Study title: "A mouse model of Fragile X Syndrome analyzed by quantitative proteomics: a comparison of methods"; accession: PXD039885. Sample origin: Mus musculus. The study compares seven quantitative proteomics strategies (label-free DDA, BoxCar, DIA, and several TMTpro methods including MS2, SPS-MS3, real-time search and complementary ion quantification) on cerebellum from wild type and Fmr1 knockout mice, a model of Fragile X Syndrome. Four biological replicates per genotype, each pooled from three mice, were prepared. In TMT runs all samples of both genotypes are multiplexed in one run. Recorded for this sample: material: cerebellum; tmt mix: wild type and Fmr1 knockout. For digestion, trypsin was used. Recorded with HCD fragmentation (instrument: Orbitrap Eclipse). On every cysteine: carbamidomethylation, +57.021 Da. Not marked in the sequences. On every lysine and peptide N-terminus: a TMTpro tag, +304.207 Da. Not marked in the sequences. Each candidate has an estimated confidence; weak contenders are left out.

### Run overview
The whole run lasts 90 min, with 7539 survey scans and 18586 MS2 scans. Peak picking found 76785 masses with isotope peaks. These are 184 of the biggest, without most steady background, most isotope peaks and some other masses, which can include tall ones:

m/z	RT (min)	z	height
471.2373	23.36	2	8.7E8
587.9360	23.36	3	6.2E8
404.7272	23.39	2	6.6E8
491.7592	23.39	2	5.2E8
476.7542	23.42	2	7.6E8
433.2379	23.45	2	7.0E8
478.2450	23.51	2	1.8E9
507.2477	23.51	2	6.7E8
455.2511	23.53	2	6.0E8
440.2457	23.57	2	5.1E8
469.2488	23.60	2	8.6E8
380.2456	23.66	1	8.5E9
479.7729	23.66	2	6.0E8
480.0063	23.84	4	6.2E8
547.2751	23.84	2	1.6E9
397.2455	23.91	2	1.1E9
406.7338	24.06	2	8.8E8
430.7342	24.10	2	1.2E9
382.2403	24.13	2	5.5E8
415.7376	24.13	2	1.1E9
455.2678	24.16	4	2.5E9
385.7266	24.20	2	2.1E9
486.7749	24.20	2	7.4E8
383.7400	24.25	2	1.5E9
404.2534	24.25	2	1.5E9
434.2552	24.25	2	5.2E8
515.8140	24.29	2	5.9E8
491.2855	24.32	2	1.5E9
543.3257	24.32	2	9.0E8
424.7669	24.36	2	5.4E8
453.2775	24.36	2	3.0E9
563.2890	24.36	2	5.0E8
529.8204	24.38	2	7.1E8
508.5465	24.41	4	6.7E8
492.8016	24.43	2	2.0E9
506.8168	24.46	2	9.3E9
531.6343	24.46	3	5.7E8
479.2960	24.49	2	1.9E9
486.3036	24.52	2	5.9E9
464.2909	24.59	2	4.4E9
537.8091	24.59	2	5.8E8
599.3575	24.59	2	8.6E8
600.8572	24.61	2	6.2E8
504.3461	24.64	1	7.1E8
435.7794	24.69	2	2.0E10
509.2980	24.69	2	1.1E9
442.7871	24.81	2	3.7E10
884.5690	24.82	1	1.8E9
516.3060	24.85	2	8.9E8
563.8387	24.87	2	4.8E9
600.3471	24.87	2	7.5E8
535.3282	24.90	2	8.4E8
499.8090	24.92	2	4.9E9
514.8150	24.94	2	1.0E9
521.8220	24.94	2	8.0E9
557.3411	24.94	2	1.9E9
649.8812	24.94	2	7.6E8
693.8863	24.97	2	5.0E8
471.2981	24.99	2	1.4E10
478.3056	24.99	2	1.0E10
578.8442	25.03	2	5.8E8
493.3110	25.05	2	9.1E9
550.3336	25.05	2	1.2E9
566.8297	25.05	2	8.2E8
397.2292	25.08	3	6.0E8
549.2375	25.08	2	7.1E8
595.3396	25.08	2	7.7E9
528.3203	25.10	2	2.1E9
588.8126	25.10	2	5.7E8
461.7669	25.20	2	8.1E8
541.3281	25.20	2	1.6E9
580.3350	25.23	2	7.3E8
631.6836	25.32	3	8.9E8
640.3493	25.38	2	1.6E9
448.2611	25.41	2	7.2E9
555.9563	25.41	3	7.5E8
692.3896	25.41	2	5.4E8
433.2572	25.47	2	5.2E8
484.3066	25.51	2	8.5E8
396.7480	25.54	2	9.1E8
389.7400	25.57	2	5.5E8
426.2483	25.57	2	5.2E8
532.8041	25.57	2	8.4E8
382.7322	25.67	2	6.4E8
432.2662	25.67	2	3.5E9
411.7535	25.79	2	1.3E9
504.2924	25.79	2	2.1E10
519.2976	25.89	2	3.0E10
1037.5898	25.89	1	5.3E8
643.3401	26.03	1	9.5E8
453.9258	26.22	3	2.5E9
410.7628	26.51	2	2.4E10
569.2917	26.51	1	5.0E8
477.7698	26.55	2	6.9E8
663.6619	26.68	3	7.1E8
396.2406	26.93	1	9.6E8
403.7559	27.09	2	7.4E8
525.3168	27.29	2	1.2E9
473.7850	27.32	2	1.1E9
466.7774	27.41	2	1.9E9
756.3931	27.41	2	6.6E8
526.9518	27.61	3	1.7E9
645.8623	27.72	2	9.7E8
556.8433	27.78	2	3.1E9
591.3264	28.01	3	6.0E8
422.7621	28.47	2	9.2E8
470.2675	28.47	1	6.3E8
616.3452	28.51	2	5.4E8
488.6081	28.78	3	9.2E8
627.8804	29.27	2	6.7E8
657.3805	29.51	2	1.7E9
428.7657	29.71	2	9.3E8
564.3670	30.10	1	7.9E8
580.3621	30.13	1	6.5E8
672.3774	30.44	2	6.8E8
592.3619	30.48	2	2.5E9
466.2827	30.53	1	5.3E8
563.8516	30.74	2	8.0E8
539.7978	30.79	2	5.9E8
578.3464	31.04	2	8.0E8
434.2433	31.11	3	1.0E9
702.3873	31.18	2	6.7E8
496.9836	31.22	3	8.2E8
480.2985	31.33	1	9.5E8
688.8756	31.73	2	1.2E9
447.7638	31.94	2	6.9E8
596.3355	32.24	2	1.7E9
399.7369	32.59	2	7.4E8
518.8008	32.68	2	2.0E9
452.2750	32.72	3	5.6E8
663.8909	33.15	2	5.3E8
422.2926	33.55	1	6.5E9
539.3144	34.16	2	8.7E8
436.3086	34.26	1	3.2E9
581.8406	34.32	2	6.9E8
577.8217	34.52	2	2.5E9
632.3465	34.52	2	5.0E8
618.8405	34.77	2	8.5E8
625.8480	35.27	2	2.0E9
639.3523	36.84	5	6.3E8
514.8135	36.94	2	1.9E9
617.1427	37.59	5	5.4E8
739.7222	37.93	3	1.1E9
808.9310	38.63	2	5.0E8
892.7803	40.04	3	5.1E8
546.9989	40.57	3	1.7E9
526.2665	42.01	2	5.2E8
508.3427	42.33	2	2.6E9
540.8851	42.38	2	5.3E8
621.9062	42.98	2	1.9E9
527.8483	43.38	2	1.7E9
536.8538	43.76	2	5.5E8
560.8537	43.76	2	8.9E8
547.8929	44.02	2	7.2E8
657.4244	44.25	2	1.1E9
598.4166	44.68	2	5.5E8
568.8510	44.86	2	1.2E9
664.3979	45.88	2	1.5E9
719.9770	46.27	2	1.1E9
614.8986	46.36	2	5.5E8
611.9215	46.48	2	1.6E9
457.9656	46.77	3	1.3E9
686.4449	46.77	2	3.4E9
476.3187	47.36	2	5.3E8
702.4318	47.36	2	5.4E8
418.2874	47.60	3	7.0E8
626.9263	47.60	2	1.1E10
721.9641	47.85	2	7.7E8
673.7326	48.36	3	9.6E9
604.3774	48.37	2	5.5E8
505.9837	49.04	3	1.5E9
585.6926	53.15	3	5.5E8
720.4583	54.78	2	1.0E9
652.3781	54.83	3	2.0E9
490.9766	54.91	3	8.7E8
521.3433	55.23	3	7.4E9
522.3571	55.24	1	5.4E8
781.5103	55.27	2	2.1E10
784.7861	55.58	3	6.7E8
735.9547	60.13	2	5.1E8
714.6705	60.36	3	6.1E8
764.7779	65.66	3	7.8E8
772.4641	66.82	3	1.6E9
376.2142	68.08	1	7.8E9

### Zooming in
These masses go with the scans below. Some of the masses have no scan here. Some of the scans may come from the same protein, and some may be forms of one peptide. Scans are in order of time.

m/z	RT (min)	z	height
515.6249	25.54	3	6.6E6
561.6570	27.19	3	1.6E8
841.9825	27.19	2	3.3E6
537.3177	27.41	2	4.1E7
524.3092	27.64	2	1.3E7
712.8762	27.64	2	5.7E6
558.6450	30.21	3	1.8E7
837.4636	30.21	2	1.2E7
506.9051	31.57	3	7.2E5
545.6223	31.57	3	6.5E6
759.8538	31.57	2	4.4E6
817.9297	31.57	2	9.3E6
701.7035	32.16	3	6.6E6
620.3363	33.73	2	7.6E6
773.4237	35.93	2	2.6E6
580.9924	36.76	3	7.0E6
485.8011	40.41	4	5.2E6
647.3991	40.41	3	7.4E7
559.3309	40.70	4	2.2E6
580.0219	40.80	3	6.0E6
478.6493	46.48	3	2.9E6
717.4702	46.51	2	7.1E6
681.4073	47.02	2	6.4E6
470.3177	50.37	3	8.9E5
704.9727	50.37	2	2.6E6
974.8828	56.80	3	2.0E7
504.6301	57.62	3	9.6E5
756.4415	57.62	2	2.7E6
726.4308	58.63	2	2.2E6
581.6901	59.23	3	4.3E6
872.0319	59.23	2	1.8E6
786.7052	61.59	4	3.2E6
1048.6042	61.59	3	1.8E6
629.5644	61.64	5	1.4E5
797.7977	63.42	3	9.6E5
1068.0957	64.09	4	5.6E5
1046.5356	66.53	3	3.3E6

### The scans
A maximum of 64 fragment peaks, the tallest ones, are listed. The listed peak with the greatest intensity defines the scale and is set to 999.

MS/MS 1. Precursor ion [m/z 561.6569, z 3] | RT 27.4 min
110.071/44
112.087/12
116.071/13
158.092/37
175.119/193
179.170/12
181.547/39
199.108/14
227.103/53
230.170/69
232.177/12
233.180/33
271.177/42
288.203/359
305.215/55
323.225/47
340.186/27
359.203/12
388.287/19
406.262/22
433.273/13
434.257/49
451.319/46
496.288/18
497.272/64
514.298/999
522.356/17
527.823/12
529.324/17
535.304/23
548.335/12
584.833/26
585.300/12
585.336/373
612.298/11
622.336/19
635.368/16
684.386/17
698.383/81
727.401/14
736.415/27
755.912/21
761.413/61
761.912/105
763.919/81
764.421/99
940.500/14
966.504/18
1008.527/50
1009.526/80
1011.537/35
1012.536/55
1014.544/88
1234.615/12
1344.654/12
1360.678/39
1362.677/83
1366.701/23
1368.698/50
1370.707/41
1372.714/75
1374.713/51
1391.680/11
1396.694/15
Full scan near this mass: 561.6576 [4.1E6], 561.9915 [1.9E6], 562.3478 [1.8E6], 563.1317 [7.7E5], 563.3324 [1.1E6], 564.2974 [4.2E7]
Best match: ETSKDPELR
Estimated probability: 0.99
Explained peaks: 514.298 = y4, 585.336 = b5^2, 288.203 = y2, 175.119 = y1, 698.383 = b7^2, 497.272 = y4-17, 305.215 = tag ion, 227.103 = int PE, 434.257 = b1, 271.177 = y2-17, 158.092 = y1-17, 736.415 = int TSKD, 340.186 = int PEL, 535.304 = b2, 406.262 = a1, 622.336 = b3, 496.288 = y4-18, 635.368 = int SKD, 199.108 = int PE-28, 548.335 = int KD, 112.087 = imm. R-17, 527.823 = b4^2, 612.298 = y5-17

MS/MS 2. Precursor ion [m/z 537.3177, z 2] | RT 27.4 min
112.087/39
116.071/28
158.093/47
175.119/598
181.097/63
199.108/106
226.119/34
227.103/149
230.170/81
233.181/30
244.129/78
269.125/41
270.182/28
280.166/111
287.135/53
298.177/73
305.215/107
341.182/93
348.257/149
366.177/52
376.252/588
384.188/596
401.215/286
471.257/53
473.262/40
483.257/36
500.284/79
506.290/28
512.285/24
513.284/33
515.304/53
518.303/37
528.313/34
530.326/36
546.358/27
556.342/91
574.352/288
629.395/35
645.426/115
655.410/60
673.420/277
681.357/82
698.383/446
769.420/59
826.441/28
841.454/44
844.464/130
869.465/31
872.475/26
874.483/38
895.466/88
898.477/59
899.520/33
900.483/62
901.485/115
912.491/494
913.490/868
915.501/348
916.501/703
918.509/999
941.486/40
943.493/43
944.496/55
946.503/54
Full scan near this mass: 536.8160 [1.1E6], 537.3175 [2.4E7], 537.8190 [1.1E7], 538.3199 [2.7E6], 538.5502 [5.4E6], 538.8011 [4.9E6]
Best match: APTVPER
Estimated probability: 0.95
Explained peaks: 175.119 = y1, 384.188 = y3-17, 376.252 = b1, 698.383 = y6, 574.352 = b3, 401.215 = y3, 673.420 = b4, 227.103 = int PE, 348.257 = a1, 645.426 = a4, 280.166 = int PTV-18, 305.215 = tag ion, 199.108 = int PT, 341.182 = y6-17^2, 556.342 = b3-18, 681.357 = y6-17, 500.284 = y4, 298.177 = int PTV, 181.097 = int PT-18, 655.410 = b4-18, 287.135 = y2-17, 158.093 = y1-17, 112.087 = imm. R-17, 483.257 = y4-17, 528.313 = precursor-18^2, 899.520 = b6, 546.358 = a3

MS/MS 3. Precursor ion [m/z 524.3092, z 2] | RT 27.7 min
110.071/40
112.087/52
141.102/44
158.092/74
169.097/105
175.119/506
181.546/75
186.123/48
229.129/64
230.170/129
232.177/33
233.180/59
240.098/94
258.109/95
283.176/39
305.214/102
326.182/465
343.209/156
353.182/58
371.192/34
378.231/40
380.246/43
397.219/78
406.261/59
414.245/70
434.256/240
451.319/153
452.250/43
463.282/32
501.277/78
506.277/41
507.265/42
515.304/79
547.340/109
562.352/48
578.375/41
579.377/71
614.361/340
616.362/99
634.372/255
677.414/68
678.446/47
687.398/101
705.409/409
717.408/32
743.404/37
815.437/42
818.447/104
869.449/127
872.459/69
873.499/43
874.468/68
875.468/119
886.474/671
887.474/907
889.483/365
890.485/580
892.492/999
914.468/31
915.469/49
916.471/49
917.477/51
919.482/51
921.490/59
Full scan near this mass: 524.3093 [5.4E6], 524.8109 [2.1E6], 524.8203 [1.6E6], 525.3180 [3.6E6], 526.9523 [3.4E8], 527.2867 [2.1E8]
Best match: ELSAPAR
Estimated probability: 0.99
Explained peaks: 175.119 = y1, 326.182 = y3-17, 705.409 = b4, 614.361 = y6, 634.372 = b3, 434.256 = b1, 343.209 = y3, 547.340 = b2, 305.214 = tag ion, 687.398 = b4-18, 616.362 = b3-18, 515.304 = precursor-18^2, 397.219 = y4-17, 501.277 = y5, 158.092 = y1-17, 414.245 = y4, 677.414 = a4, 229.129 = y2-17, 406.261 = a1, 112.087 = imm. R-17, 873.499 = b6

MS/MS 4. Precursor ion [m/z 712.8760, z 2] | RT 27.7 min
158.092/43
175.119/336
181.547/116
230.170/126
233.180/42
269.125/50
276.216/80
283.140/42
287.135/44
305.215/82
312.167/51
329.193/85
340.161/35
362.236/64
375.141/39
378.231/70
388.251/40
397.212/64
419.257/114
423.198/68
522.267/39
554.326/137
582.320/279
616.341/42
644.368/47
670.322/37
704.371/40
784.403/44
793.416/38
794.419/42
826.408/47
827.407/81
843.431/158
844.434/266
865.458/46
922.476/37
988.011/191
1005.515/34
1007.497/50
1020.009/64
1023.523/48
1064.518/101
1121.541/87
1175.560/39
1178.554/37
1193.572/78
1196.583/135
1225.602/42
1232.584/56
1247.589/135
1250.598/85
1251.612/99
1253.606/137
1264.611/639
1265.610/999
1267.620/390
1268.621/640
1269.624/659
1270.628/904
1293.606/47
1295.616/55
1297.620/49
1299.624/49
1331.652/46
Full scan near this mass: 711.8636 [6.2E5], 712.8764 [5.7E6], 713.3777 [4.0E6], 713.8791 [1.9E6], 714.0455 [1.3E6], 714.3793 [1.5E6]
Best match: GGYPGGAGTVER
Estimated probability: 0.90
Explained peaks: 175.119 = y1, 582.320 = b3, 843.431 = y9, 554.326 = a3, 419.257 = b2, 305.215 = tag ion, 362.236 = b1, 826.408 = y9-17, 287.135 = y2-17, 158.092 = y1-17, 793.416 = b6

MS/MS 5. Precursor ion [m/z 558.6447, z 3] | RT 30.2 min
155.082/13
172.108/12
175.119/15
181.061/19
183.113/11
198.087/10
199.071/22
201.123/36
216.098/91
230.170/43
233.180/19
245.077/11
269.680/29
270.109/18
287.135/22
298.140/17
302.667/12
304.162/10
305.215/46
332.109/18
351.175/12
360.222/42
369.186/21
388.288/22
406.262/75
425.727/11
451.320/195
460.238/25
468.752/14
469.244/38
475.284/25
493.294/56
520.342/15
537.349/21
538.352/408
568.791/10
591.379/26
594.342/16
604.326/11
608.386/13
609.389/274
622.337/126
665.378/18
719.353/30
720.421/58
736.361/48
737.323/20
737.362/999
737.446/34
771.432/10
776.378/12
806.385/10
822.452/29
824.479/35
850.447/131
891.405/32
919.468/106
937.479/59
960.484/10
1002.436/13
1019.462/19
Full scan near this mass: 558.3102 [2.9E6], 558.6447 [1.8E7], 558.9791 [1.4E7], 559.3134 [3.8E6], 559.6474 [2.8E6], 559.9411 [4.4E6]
Best match: TSEDISQASK
Estimated probability: 0.99
Explained peaks: 737.362 = b4, 538.352 = y2, 609.389 = y3, 451.320 = y1, 850.447 = b5, 622.337 = b3, 919.468 = b6-18, 216.098 = int SQ, 406.262 = b1, 937.479 = b6, 720.421 = y4-17, 493.294 = b2, 305.215 = tag ion, 360.222 = y4-18^2, 201.123 = int IS, 824.479 = y5, 737.446 = y4, 719.353 = b4-18, 269.680 = y2^2, 822.452 = a5, 591.379 = y3-18, 475.284 = b2-18, 287.135 = int SQA, 332.109 = int SED, 594.342 = a3, 520.342 = y2-18, 604.326 = b3-18, 183.113 = int IS-18, 245.077 = int ED, 198.087 = int SQ-18

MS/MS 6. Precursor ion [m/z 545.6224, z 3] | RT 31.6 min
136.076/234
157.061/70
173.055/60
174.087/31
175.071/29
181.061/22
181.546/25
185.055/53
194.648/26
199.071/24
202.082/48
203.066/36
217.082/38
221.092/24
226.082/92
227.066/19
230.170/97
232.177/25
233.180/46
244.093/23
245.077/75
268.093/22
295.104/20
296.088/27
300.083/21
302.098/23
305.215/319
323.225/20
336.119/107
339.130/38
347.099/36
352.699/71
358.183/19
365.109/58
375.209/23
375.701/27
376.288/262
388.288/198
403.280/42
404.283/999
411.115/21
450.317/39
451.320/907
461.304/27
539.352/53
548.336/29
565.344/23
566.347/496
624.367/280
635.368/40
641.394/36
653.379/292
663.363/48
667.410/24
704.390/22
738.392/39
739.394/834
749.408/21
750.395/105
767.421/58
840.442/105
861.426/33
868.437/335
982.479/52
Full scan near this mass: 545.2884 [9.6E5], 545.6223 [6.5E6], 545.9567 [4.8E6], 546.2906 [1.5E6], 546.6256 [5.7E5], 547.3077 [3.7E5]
Best match: VYGDENSDK
Estimated probability: 0.99
Explained peaks: 404.283 = b1, 451.320 = y1, 739.394 = b4, 566.347 = y2, 868.437 = b5, 305.215 = tag ion, 653.379 = y3, 624.367 = b3, 376.288 = a1, 136.076 = imm. Y, 336.119 = int YGD, 750.395 = y4-17, 840.442 = a5, 226.082 = int EN-18, 245.077 = int DE, 173.055 = int GD, 767.421 = y4, 185.055 = int SD-18, 539.352 = a2, 982.479 = b6, 202.082 = int NS, 635.368 = y3-18, 217.082 = int DE-28, 203.066 = int SD, 174.087 = int NS-28, 548.336 = y2-18, 175.071 = int SD-28, 375.701 = y4-17^2, 221.092 = int YG, 244.093 = int EN, 302.098 = int GDE, 375.209 = y4-18^2, 749.408 = y4-18, 227.066 = int DE-18

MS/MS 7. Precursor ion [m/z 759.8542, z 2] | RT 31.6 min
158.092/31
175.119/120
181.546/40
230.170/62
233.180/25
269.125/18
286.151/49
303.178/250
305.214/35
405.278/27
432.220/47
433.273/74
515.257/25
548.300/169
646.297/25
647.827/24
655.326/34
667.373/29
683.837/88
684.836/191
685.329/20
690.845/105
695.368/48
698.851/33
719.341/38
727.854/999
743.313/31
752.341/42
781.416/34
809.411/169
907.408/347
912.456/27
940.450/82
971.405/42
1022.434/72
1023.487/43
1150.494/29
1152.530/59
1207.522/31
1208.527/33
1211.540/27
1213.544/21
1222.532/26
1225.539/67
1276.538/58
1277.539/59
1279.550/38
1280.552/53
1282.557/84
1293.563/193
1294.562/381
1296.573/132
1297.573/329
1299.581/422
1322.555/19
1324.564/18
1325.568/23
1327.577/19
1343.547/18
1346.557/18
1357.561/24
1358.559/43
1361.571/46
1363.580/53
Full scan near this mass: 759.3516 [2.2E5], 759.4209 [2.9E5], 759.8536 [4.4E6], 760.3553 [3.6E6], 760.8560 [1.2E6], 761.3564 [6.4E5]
Best match: QDFNMM[Oxidation]EQR
Estimated probability: 0.90
Next best: QDFNM[Oxidation]MEQR (0.05)
Same sequence; the site is what is uncertain.
Explained peaks for the leading candidate: 727.854 = precursor-64^2, 907.408 = y7-64, 303.178 = y2, 548.300 = b2, 809.411 = b4, 175.119 = y1, 940.450 = b5, 433.273 = b1, 1022.434 = y8-64, 1152.530 = b7-64, 286.151 = y2-17, 695.368 = b3, 432.220 = y3, 1023.487 = b6-64, 971.405 = y7, 305.214 = tag ion, 781.416 = a4, 158.092 = y1-17, 667.373 = a3, 912.456 = a5, 405.278 = a1, 646.297 = y5-64, 515.257 = y4-64

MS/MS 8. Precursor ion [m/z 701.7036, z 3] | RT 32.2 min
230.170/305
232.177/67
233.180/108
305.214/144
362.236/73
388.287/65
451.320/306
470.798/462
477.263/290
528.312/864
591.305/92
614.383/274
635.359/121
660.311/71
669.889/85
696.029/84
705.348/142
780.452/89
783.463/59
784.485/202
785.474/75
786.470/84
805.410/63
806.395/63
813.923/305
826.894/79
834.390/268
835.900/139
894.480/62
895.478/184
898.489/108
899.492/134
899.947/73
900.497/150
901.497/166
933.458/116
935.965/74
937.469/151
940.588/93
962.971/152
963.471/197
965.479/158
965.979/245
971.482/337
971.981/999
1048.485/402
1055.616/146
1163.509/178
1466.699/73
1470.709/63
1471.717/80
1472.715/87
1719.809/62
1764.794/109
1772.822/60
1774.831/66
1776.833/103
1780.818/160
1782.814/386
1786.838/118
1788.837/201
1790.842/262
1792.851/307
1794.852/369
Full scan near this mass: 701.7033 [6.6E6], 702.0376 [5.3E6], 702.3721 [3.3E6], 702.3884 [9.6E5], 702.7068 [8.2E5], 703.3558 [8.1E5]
Best match: GDNNEVDDRGLYK
Estimated probability: 0.99
Explained peaks: 528.312 = y6^2, 470.798 = y5^2, 1048.485 = b7, 451.320 = y1, 813.923 = y11^2, 477.263 = b2, 614.383 = y2, 834.390 = b5, 784.485 = y4, 1163.509 = b8, 1055.616 = y6, 305.214 = tag ion, 705.348 = b4, 635.359 = y8^2, 933.458 = b6, 940.588 = y5, 591.305 = b3, 1472.715 = b11-18+i, 696.029 = precursor-17^3, 1471.717 = b11-18, 826.894 = b12^2, 362.236 = b1, 660.311 = b9^2, 805.410 = y11-17^2, 806.395 = a5

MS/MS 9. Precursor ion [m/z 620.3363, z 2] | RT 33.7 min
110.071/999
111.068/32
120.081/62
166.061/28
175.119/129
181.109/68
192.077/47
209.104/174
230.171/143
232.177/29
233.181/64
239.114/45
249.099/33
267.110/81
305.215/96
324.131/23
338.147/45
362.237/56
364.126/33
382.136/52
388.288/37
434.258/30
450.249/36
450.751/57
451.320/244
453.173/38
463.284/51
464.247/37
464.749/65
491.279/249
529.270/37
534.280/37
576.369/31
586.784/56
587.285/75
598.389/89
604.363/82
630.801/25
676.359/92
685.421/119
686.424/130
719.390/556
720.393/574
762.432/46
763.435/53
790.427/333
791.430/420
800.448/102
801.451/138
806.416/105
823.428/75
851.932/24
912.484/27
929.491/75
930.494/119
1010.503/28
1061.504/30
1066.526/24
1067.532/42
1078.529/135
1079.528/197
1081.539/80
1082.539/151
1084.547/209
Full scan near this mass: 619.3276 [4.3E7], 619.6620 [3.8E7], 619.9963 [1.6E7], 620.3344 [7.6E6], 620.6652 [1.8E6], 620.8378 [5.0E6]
Best match: EGGQFLER
Estimated probability: 0.90
Explained peaks: 491.279 = b2, 175.119 = y1, 806.416 = y7, 305.215 = tag ion, 676.359 = b4, 823.428 = b5, 120.081 = imm. F, 463.284 = a2, 434.258 = b1

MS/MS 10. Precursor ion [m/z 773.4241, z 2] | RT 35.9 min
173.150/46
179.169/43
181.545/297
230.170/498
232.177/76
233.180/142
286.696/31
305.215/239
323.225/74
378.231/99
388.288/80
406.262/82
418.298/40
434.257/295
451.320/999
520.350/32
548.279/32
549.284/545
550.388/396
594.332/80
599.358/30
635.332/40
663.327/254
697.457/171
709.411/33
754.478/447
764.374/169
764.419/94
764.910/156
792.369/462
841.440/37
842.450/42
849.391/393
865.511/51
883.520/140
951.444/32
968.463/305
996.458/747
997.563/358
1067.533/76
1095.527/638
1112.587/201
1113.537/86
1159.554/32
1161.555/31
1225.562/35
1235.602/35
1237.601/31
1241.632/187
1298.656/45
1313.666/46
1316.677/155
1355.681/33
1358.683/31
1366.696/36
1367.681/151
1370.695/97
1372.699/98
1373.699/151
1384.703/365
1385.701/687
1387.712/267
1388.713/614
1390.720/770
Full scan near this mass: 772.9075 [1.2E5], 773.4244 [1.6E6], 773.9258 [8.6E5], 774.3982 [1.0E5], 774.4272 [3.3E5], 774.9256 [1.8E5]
Best match: EDNEGFVK
Estimated probability: 0.99
Explained peaks: 451.320 = y1, 996.458 = b6, 1095.527 = b7, 549.284 = b2, 792.369 = b4, 754.478 = y4, 550.388 = y2, 849.391 = b5, 997.563 = y6, 968.463 = a6, 434.257 = b1, 663.327 = b3, 305.215 = tag ion, 1112.587 = y7, 697.457 = y3, 764.374 = a4, 764.910 = precursor-17^2, 883.520 = y5, 764.419 = precursor-18^2, 406.262 = a1, 1067.533 = a7, 865.511 = y5-18, 635.332 = a3

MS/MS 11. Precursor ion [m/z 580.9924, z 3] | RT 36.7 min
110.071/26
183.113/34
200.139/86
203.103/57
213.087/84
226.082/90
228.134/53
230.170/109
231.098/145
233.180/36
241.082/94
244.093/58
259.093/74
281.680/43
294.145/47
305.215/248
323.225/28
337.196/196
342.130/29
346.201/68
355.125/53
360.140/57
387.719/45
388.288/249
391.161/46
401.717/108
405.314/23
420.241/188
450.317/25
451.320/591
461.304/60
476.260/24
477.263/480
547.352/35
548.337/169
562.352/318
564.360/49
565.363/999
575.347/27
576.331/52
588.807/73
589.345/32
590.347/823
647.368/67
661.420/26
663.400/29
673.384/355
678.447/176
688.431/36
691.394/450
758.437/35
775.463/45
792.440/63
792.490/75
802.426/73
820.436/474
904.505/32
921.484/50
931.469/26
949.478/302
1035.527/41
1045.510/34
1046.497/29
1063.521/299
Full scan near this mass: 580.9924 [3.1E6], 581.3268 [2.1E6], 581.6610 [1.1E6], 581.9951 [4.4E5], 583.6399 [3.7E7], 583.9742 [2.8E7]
Best match: DVVDESNINK
Estimated probability: 0.75
Next best: DVVDSENINK (0.20)
Two adjacent residues could be the other way round.
Explained peaks for the leading candidate: 565.363 = y2, 451.320 = y1, 949.478 = b6, 1063.521 = b7, 305.215 = tag ion, 420.241 = b1, 678.447 = y3, 548.337 = y2-17, 792.490 = y4, 921.484 = a6, 775.463 = y4-17, 1035.527 = a7, 547.352 = y2-18, 1045.510 = b7-18, 1046.497 = b7-17, 931.469 = b6-18, 661.420 = y3-17

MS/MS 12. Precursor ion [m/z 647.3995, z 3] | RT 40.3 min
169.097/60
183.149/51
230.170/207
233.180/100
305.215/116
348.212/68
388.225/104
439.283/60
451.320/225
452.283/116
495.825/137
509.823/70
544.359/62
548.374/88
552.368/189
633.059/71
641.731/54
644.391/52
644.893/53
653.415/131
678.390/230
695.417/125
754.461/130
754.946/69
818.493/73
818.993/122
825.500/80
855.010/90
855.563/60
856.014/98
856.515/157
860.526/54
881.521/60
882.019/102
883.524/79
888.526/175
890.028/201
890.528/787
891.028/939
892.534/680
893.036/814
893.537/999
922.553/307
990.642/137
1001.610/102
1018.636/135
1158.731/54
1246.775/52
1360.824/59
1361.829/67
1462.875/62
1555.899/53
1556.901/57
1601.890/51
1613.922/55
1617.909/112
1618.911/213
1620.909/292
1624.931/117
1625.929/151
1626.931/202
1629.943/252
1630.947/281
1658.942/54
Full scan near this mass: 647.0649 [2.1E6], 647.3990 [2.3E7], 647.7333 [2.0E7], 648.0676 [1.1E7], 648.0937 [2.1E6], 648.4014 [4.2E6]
Best match: FSRPLLPATTTK
Estimated probability: 0.99
Explained peaks: 922.553 = y6, 678.390 = b3-17, 451.320 = y1, 552.368 = y2, 888.526 = b5-17, 990.642 = a6, 1018.636 = b6, 653.415 = y3, 754.461 = y4, 695.417 = b3, 452.283 = b1, 305.215 = tag ion, 388.225 = b4-17^2, 1001.610 = b6-17, 825.500 = y5, 509.823 = b6^2, 348.212 = b3^2, 644.893 = b9^2+i, 644.391 = b9^2

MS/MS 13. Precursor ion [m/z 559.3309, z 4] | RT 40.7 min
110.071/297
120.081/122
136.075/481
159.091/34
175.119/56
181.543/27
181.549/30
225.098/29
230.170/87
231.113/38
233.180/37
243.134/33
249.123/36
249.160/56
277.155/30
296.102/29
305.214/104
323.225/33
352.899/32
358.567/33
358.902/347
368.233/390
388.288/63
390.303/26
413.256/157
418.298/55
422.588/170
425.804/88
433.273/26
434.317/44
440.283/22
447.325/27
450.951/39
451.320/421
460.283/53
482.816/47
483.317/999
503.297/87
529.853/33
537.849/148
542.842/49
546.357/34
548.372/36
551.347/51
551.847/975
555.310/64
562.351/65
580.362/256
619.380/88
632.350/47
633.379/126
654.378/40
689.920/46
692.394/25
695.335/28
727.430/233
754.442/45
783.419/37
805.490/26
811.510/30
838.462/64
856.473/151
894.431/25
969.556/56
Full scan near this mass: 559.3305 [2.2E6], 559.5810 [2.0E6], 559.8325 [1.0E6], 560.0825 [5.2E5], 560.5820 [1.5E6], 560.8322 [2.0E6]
Best match: LKDHYLEFEK
Estimated probability: 0.99
Explained peaks: 483.317 = b3^2, 551.847 = b4^2, 136.075 = imm. Y, 451.320 = y1, 368.233 = b4^3, 110.071 = imm. H, 580.362 = y2, 727.430 = y3, 422.588 = b5^3, 856.473 = y4, 633.379 = b5^2, 120.081 = imm. F, 305.214 = tag ion, 425.804 = b2^2, 503.297 = b7^3, 562.351 = y2-18, 838.462 = y4-18, 969.556 = y5, 249.160 = int YL-28, 418.298 = b1, 460.283 = b6^3, 542.842 = b4-18^2, 689.920 = b6^2, 754.442 = b7^2, 243.134 = int LE, 277.155 = int YL, 390.303 = a1

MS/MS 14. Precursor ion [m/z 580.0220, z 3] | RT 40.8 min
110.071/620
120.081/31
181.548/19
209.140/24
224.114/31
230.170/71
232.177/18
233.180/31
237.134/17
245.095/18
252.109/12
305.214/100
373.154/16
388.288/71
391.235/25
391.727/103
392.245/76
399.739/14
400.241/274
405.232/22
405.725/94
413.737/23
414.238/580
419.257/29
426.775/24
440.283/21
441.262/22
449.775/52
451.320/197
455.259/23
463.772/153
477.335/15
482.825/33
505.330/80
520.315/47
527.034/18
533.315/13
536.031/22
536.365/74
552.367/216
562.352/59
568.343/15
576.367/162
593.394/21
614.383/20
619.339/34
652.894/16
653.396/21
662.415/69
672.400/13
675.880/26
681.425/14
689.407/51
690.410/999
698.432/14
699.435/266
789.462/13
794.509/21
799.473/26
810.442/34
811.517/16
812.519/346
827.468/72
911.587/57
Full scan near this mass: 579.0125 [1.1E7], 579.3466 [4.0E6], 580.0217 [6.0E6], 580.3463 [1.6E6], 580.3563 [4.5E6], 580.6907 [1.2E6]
Best match: SIANHVLFTK
Estimated probability: 0.99
Explained peaks: 690.410 = b4, 110.071 = imm. H, 414.238 = b5^2, 812.519 = y4, 699.435 = y3, 552.367 = y2, 451.320 = y1, 576.367 = b3, 463.772 = b6^2, 305.214 = tag ion, 405.725 = b5-17^2, 505.330 = b2, 392.245 = b1, 827.468 = b5, 662.415 = a4, 911.587 = y5, 520.315 = b7^2, 810.442 = b5-17, 120.081 = imm. F, 224.114 = int NH-28, 799.473 = a5, 209.140 = int HV-28, 455.259 = b6-17^2, 405.232 = b5-18^2, 794.509 = y4-18, 237.134 = int HV, 477.335 = a2, 681.425 = y3-18, 672.400 = b4-18, 252.109 = int NH

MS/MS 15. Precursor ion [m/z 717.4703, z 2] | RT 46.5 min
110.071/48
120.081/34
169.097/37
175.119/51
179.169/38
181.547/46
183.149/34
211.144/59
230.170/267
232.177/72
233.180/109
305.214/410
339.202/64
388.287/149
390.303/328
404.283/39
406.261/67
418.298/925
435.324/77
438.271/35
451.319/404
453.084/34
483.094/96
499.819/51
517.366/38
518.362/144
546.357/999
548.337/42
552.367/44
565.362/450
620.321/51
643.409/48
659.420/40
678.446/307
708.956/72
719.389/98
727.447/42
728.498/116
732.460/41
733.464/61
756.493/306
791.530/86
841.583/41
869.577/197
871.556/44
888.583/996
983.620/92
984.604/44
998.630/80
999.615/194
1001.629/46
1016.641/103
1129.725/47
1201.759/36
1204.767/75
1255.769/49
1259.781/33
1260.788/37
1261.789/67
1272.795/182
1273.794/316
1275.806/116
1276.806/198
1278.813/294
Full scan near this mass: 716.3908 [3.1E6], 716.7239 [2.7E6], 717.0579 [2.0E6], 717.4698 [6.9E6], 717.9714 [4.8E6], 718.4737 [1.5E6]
Best match: LQPLLNK
Estimated probability: 0.99
Explained peaks: 546.357 = b2, 888.583 = y5, 418.298 = b1, 565.362 = y2, 305.214 = tag ion, 451.319 = y1, 390.303 = a1, 678.446 = y3, 756.493 = b4, 869.577 = b5, 999.615 = y6-17, 518.362 = a2, 728.498 = a4, 1016.641 = y6, 983.620 = b6, 791.530 = y4, 708.956 = precursor-17^2, 339.202 = int QPL, 211.144 = int PL, 643.409 = b3, 871.556 = y5-17, 548.337 = y2-17, 841.583 = a5, 438.271 = int PLLN, 183.149 = int PL-28

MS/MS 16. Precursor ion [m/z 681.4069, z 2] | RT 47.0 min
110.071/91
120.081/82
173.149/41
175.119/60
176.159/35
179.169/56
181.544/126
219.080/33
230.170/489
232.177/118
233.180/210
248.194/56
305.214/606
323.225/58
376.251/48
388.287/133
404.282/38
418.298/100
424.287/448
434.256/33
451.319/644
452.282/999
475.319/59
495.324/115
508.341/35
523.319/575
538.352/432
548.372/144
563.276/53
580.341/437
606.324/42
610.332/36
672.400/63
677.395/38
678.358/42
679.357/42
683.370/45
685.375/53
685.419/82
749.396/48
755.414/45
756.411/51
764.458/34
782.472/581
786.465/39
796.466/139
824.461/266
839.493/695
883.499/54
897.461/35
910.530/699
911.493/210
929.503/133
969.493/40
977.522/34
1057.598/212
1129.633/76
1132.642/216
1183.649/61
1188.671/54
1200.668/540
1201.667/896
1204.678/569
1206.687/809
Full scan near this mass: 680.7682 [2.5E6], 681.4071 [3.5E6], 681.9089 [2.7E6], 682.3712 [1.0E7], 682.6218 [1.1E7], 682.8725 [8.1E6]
Best match: FAGPFSK
Estimated probability: 0.99
Explained peaks: 452.282 = b1, 910.530 = y6, 839.493 = y5, 451.319 = y1, 305.214 = tag ion, 782.472 = y4, 523.319 = b2, 424.287 = a1, 580.341 = b3, 538.352 = y2, 824.461 = b5, 911.493 = b6, 796.466 = a5, 495.324 = a2, 120.081 = imm. F, 685.419 = y3, 672.400 = precursor-18^2, 883.499 = a6, 677.395 = b4, 764.458 = y4-18

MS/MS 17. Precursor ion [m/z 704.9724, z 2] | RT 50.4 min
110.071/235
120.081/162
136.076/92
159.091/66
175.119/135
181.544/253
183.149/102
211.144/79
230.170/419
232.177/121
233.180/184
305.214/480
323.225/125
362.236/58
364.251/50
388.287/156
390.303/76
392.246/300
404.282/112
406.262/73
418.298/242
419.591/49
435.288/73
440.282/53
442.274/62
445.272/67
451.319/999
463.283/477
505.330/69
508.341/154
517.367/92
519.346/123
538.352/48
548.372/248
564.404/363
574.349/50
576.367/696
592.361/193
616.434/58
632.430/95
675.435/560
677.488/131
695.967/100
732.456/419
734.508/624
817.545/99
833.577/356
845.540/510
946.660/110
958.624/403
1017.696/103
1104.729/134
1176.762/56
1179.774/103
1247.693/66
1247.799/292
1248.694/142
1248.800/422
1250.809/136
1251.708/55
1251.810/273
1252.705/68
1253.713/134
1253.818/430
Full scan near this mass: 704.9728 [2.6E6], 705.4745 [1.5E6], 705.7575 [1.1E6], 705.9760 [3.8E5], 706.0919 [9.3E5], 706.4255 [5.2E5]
Best match: SAIVGLIK
Estimated probability: 0.99
Explained peaks: 451.319 = y1, 576.367 = b3, 734.508 = y4, 675.435 = b4, 845.540 = b6, 305.214 = tag ion, 463.283 = b2, 732.456 = b5, 958.624 = b7, 564.404 = y2, 833.577 = y5, 392.246 = b1, 548.372 = a3, 677.488 = y3, 946.660 = y6, 1017.696 = y7, 695.967 = precursor-18^2, 817.545 = a6, 435.288 = a2, 445.272 = b2-18, 364.251 = a1

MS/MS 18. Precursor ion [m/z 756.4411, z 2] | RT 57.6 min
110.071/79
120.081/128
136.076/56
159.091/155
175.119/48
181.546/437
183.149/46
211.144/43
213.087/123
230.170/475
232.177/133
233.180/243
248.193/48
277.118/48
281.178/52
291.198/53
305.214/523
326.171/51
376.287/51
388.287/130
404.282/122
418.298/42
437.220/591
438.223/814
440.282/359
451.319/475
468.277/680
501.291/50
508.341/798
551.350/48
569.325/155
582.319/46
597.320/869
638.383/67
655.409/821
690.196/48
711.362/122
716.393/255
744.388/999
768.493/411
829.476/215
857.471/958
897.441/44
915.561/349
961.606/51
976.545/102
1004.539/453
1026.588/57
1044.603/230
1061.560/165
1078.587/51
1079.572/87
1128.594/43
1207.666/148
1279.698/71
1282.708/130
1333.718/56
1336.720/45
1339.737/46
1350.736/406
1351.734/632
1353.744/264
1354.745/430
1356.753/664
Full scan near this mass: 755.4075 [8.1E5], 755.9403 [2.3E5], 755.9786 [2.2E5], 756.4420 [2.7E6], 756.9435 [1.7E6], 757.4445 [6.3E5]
Best match: YEFLFGK
Estimated probability: 0.99
Explained peaks: 744.388 = b3, 857.471 = b4, 597.320 = b2, 655.409 = y3, 508.341 = y2, 468.277 = b1, 305.214 = tag ion, 451.319 = y1, 1004.539 = b5, 768.493 = y4, 440.282 = a1, 915.561 = y5, 716.393 = a3, 1044.603 = y6, 829.476 = a4, 1061.560 = b6, 569.325 = a2, 120.081 = imm. F, 976.545 = a5, 638.383 = y3-17, 1026.588 = y6-18, 136.076 = imm. Y, 277.118 = int EF

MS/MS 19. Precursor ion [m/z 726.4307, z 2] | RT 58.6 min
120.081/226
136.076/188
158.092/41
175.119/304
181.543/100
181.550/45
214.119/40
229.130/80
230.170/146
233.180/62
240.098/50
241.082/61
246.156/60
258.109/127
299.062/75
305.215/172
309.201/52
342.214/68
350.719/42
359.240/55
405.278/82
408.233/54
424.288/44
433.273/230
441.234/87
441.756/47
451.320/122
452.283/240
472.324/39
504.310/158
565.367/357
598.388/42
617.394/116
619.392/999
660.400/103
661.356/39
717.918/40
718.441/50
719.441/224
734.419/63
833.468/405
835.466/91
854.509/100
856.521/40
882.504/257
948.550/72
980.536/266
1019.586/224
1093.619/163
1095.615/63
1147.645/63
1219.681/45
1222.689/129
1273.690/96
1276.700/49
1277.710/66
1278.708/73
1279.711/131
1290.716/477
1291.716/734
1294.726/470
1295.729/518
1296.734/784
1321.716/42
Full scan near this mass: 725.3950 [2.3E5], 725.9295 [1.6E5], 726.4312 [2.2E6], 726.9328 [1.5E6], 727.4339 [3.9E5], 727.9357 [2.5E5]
Best match: QALTDFLLAR
Estimated probability: 0.99
Explained peaks: 619.392 = y5, 833.468 = b5, 175.119 = y1, 980.536 = b6, 433.273 = b1, 120.081 = imm. F, 1019.586 = y9, 305.215 = tag ion, 1093.619 = b7, 504.310 = b2, 617.394 = b3, 835.466 = y7, 405.278 = a1, 229.130 = y2-17, 948.550 = y8, 342.214 = y3-17, 734.419 = y6, 246.156 = y2, 359.240 = y3, 718.441 = b4, 158.092 = y1-17, 717.918 = precursor-17^2, 472.324 = y4

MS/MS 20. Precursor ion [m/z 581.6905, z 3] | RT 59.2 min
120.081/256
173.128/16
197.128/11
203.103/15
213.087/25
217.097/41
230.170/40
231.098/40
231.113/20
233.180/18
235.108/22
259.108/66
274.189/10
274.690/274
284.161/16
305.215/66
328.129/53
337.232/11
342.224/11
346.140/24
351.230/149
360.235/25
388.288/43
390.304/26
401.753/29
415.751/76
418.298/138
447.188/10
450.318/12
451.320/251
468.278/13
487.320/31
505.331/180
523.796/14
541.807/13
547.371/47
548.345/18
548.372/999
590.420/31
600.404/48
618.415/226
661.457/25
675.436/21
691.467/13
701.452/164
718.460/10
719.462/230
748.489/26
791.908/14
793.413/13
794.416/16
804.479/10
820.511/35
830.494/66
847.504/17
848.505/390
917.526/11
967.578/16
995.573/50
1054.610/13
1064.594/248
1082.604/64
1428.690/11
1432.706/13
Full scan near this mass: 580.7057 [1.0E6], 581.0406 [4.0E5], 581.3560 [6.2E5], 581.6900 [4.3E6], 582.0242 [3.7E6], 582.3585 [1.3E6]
Best match: LSLTEFSLPK
Estimated probability: 0.99
Explained peaks: 548.372 = y2, 848.505 = b5, 274.690 = y2^2, 120.081 = imm. F, 451.320 = y1, 1064.594 = b7-18, 719.462 = b4, 618.415 = b3, 505.331 = b2, 701.452 = b4-18, 418.298 = b1, 305.215 = tag ion, 830.494 = b5-18, 1082.604 = b7, 995.573 = b6, 600.404 = b3-18, 217.097 = int FS-18, 231.098 = int TE, 820.511 = a5, 590.420 = a3, 487.320 = b2-18, 748.489 = y4, 390.304 = a1, 661.457 = y3, 213.087 = int TE-18, 235.108 = int FS, 967.578 = a6, 203.103 = int TE-28, 1054.610 = a7, 691.467 = a4

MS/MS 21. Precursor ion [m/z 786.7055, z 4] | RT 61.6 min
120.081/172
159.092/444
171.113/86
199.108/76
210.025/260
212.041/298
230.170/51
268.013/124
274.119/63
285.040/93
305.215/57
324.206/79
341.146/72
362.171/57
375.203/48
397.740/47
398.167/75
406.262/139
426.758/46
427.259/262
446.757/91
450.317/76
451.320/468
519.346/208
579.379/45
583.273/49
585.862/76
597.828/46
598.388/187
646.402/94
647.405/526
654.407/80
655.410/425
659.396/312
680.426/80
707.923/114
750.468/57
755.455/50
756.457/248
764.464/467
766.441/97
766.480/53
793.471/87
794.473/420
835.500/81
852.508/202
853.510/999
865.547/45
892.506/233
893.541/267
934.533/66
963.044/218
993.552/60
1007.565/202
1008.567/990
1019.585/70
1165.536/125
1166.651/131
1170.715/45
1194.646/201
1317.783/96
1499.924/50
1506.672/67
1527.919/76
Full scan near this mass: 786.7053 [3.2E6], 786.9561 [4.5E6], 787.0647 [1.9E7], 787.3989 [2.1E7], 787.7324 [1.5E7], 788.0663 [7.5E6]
Best match: ERPISLGIFPLPAGDGLLTPDTQK
Estimated probability: 0.99
Explained peaks: 451.320 = y1, 764.464 = b11^2, 659.396 = b9^2, 892.506 = y5, 963.044 = b16^2, 120.081 = imm. F, 406.262 = a1, 707.923 = b10^2, 1317.783 = b9, 446.757 = y5^2, 680.426 = y3, 1527.919 = b11, 585.862 = b8^2, 398.167 = int PAGDG, 341.146 = int PAGD, 1019.585 = b17^2, 934.533 = b15^2, 993.552 = y6, 305.215 = tag ion, 1499.924 = a11, 755.455 = b11-18^2, 579.379 = y2, 1170.715 = b8

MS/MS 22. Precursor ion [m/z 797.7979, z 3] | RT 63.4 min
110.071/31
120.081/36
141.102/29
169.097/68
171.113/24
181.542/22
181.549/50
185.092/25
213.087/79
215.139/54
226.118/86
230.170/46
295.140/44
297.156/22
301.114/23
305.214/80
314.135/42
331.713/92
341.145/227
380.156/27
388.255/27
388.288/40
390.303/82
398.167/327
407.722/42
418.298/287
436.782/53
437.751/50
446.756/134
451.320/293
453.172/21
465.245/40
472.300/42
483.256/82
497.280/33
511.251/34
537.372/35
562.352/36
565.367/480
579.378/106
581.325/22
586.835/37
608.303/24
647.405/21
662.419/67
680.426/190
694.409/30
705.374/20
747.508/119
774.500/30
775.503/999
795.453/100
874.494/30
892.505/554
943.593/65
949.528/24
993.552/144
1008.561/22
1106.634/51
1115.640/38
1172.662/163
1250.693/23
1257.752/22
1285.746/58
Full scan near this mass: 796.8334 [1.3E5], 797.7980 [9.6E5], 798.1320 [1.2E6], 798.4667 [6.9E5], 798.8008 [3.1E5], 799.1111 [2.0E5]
Against scan 21, the neutral mass is about 752.42 Da lighter. The peaks in common include that scan's y1, y2, y3, y5, y5^2 and y6. Moved by the same mass: scan 21's b8 to 418.298 (b1 here), b9 to 565.367 (b2 here), b11 to 775.503 (b4 here).
Best match: IFPLPAGDGLLTPDTQK
Estimated probability: 0.99
Explained peaks: 775.503 = b4, 892.505 = y5, 565.367 = b2, 398.167 = int PAGDG, 451.320 = y1, 418.298 = b1, 341.145 = int PAGD, 680.426 = y3, 1172.662 = b9, 993.552 = y6, 446.756 = y5^2, 747.508 = a4, 579.378 = y2, 795.453 = y4, 331.713 = y3-18^2, 226.118 = int PAG, 390.303 = a1, 305.214 = tag ion, 213.087 = int PD, 169.097 = int PA, 662.419 = b3, 943.593 = b6, 1285.746 = b10, 215.139 = int LT, 1106.634 = y7, 437.751 = y5-18^2, 314.135 = int TPD, 1115.640 = b8, 562.352 = y2-17, 120.081 = imm. F, 537.372 = a2, 511.251 = int PAGDGL, 497.280 = y6^2, 874.494 = y5-18, 141.102 = int PA-28, 185.092 = int PD-28, 171.113 = int GL, 301.114 = int AGDG, 1257.752 = a10

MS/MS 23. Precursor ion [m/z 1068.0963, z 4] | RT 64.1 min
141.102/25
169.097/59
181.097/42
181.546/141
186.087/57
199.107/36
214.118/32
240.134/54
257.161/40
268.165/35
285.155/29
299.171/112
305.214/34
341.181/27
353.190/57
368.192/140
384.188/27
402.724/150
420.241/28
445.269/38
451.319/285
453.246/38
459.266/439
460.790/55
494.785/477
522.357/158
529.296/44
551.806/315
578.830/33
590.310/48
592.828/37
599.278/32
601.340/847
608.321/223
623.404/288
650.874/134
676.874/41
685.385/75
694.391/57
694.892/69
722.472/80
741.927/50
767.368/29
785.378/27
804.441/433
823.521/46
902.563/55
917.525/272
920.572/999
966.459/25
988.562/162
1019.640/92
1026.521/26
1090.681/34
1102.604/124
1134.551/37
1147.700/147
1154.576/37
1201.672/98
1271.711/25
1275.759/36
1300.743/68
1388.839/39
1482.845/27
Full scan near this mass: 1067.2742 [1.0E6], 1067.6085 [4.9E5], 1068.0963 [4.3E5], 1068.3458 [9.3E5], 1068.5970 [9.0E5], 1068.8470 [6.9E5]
Best match: DSTPVIANVVSLASAPAAQPTANTNSVLQGAVPTVTAK
Estimated probability: 0.99
Explained peaks: 920.572 = y6, 804.441 = b5, 623.404 = y3, 451.319 = y1, 917.525 = b6, 608.321 = b3, 988.562 = b7, 522.357 = y2, 1147.700 = y9, 368.192 = int PAAQ, 1102.604 = b8, 299.171 = int IAN, 1201.672 = b9, 1019.640 = y7, 722.472 = y4, 1300.743 = b10, 169.097 = int AP, 186.087 = int AN, 460.790 = y6^2, 902.563 = y6-18, 240.134 = int APA, 590.310 = b3-18, 823.521 = y5, 181.097 = int TP-18, 1388.839 = y11, 199.107 = int TP, 1275.759 = y10, 268.165 = int AVP, 305.214 = tag ion, 1090.681 = y8, 214.118 = int NV, 599.278 = int PTANTN, 285.155 = int ANV, 420.241 = b1, 384.188 = int PTAN, 1482.845 = b12-18, 141.102 = int AP-28

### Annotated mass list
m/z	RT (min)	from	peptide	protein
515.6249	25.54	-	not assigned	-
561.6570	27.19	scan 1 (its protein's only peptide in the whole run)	ETSKDPELR	Spr (rests on one peptide)
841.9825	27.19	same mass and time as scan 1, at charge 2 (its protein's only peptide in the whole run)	ETSKDPELR	Spr (rests on one peptide)
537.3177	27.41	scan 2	APTVPER	Map6
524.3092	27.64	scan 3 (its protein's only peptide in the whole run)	ELSAPAR	Iscu (rests on one peptide)
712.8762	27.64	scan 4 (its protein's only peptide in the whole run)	GGYPGGAGTVER	Fzd1 (rests on one peptide)
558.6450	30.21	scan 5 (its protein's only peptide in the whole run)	TSEDISQASK	Ablim3 (rests on one peptide)
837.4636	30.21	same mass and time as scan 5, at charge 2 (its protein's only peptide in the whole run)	TSEDISQASK	Ablim3 (rests on one peptide)
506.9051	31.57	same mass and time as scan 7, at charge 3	QDFNMM[Oxidation]EQR (site uncertain)	Add3
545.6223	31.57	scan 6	VYGDENSDK	Spag9
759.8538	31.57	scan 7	QDFNMM[Oxidation]EQR (site uncertain)	Add3
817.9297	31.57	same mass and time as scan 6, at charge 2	VYGDENSDK	Spag9
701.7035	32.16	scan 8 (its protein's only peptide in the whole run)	GDNNEVDDRGLYK	Sec11c (rests on one peptide)
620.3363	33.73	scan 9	EGGQFLER	Psd3
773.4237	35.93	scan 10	EDNEGFVK	Spag9
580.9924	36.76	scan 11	DVVDESNINK (uncertain)	Nf1, if the peptide is right
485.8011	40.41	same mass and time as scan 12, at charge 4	FSRPLLPATTTK	Psd3
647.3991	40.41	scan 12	FSRPLLPATTTK	Psd3
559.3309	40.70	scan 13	LKDHYLEFEK	Psd3
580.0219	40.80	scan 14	SIANHVLFTK	Nf1
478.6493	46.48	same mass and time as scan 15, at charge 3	LQPLLNK	Nf1
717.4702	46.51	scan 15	LQPLLNK	Nf1
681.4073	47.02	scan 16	FAGPFSK	Nf1
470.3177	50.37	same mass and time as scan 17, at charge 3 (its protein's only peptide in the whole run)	SAIVGLIK	Uevld (rests on one peptide)
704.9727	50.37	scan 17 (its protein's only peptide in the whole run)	SAIVGLIK	Uevld (rests on one peptide)
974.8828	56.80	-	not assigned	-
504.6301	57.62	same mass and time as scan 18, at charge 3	YEFLFGK	Psd3
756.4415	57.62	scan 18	YEFLFGK	Psd3
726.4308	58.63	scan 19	QALTDFLLAR	Cog1
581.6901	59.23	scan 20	LSLTEFSLPK	Nf1
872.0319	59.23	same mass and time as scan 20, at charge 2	LSLTEFSLPK	Nf1
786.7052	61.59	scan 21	ERPISLGIFPLPAGDGLLTPDTQK	Spag9
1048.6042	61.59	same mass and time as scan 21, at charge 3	ERPISLGIFPLPAGDGLLTPDTQK	Spag9
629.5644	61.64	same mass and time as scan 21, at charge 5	ERPISLGIFPLPAGDGLLTPDTQK	Spag9
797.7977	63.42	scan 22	IFPLPAGDGLLTPDTQK	Spag9
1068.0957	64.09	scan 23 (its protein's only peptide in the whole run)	DSTPVIANVVSLASAPAAQPTANTNSVLQGAVPTVTAK	Zmym4 (rests on one peptide)
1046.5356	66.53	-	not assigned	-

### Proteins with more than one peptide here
- Scans 6, 10, 21 and 22: 4 peptides of C-Jun-amino-terminal kinase-interacting protein 4 (Spag9, Q58A65). These scans cover residues 199-222, 296-303 and 1192-1200 of its 1321 residues.
- Scans 9, 12, 13 and 18: 4 peptides of PH and SEC7 domain-containing protein 3 (Psd3, Q2PFD7). These scans cover residues 29-35, 473-480, 904-915 and 958-967 of its 1037 residues.
- Scans 14, 15, 16 and 20: 4 peptides of Neurofibromin (Nf1, Q04690). These scans cover residues 1450-1459, 2153-2162, 2303-2309 and 2716-2722 of its 2841 residues. Scan 11 may belong here too.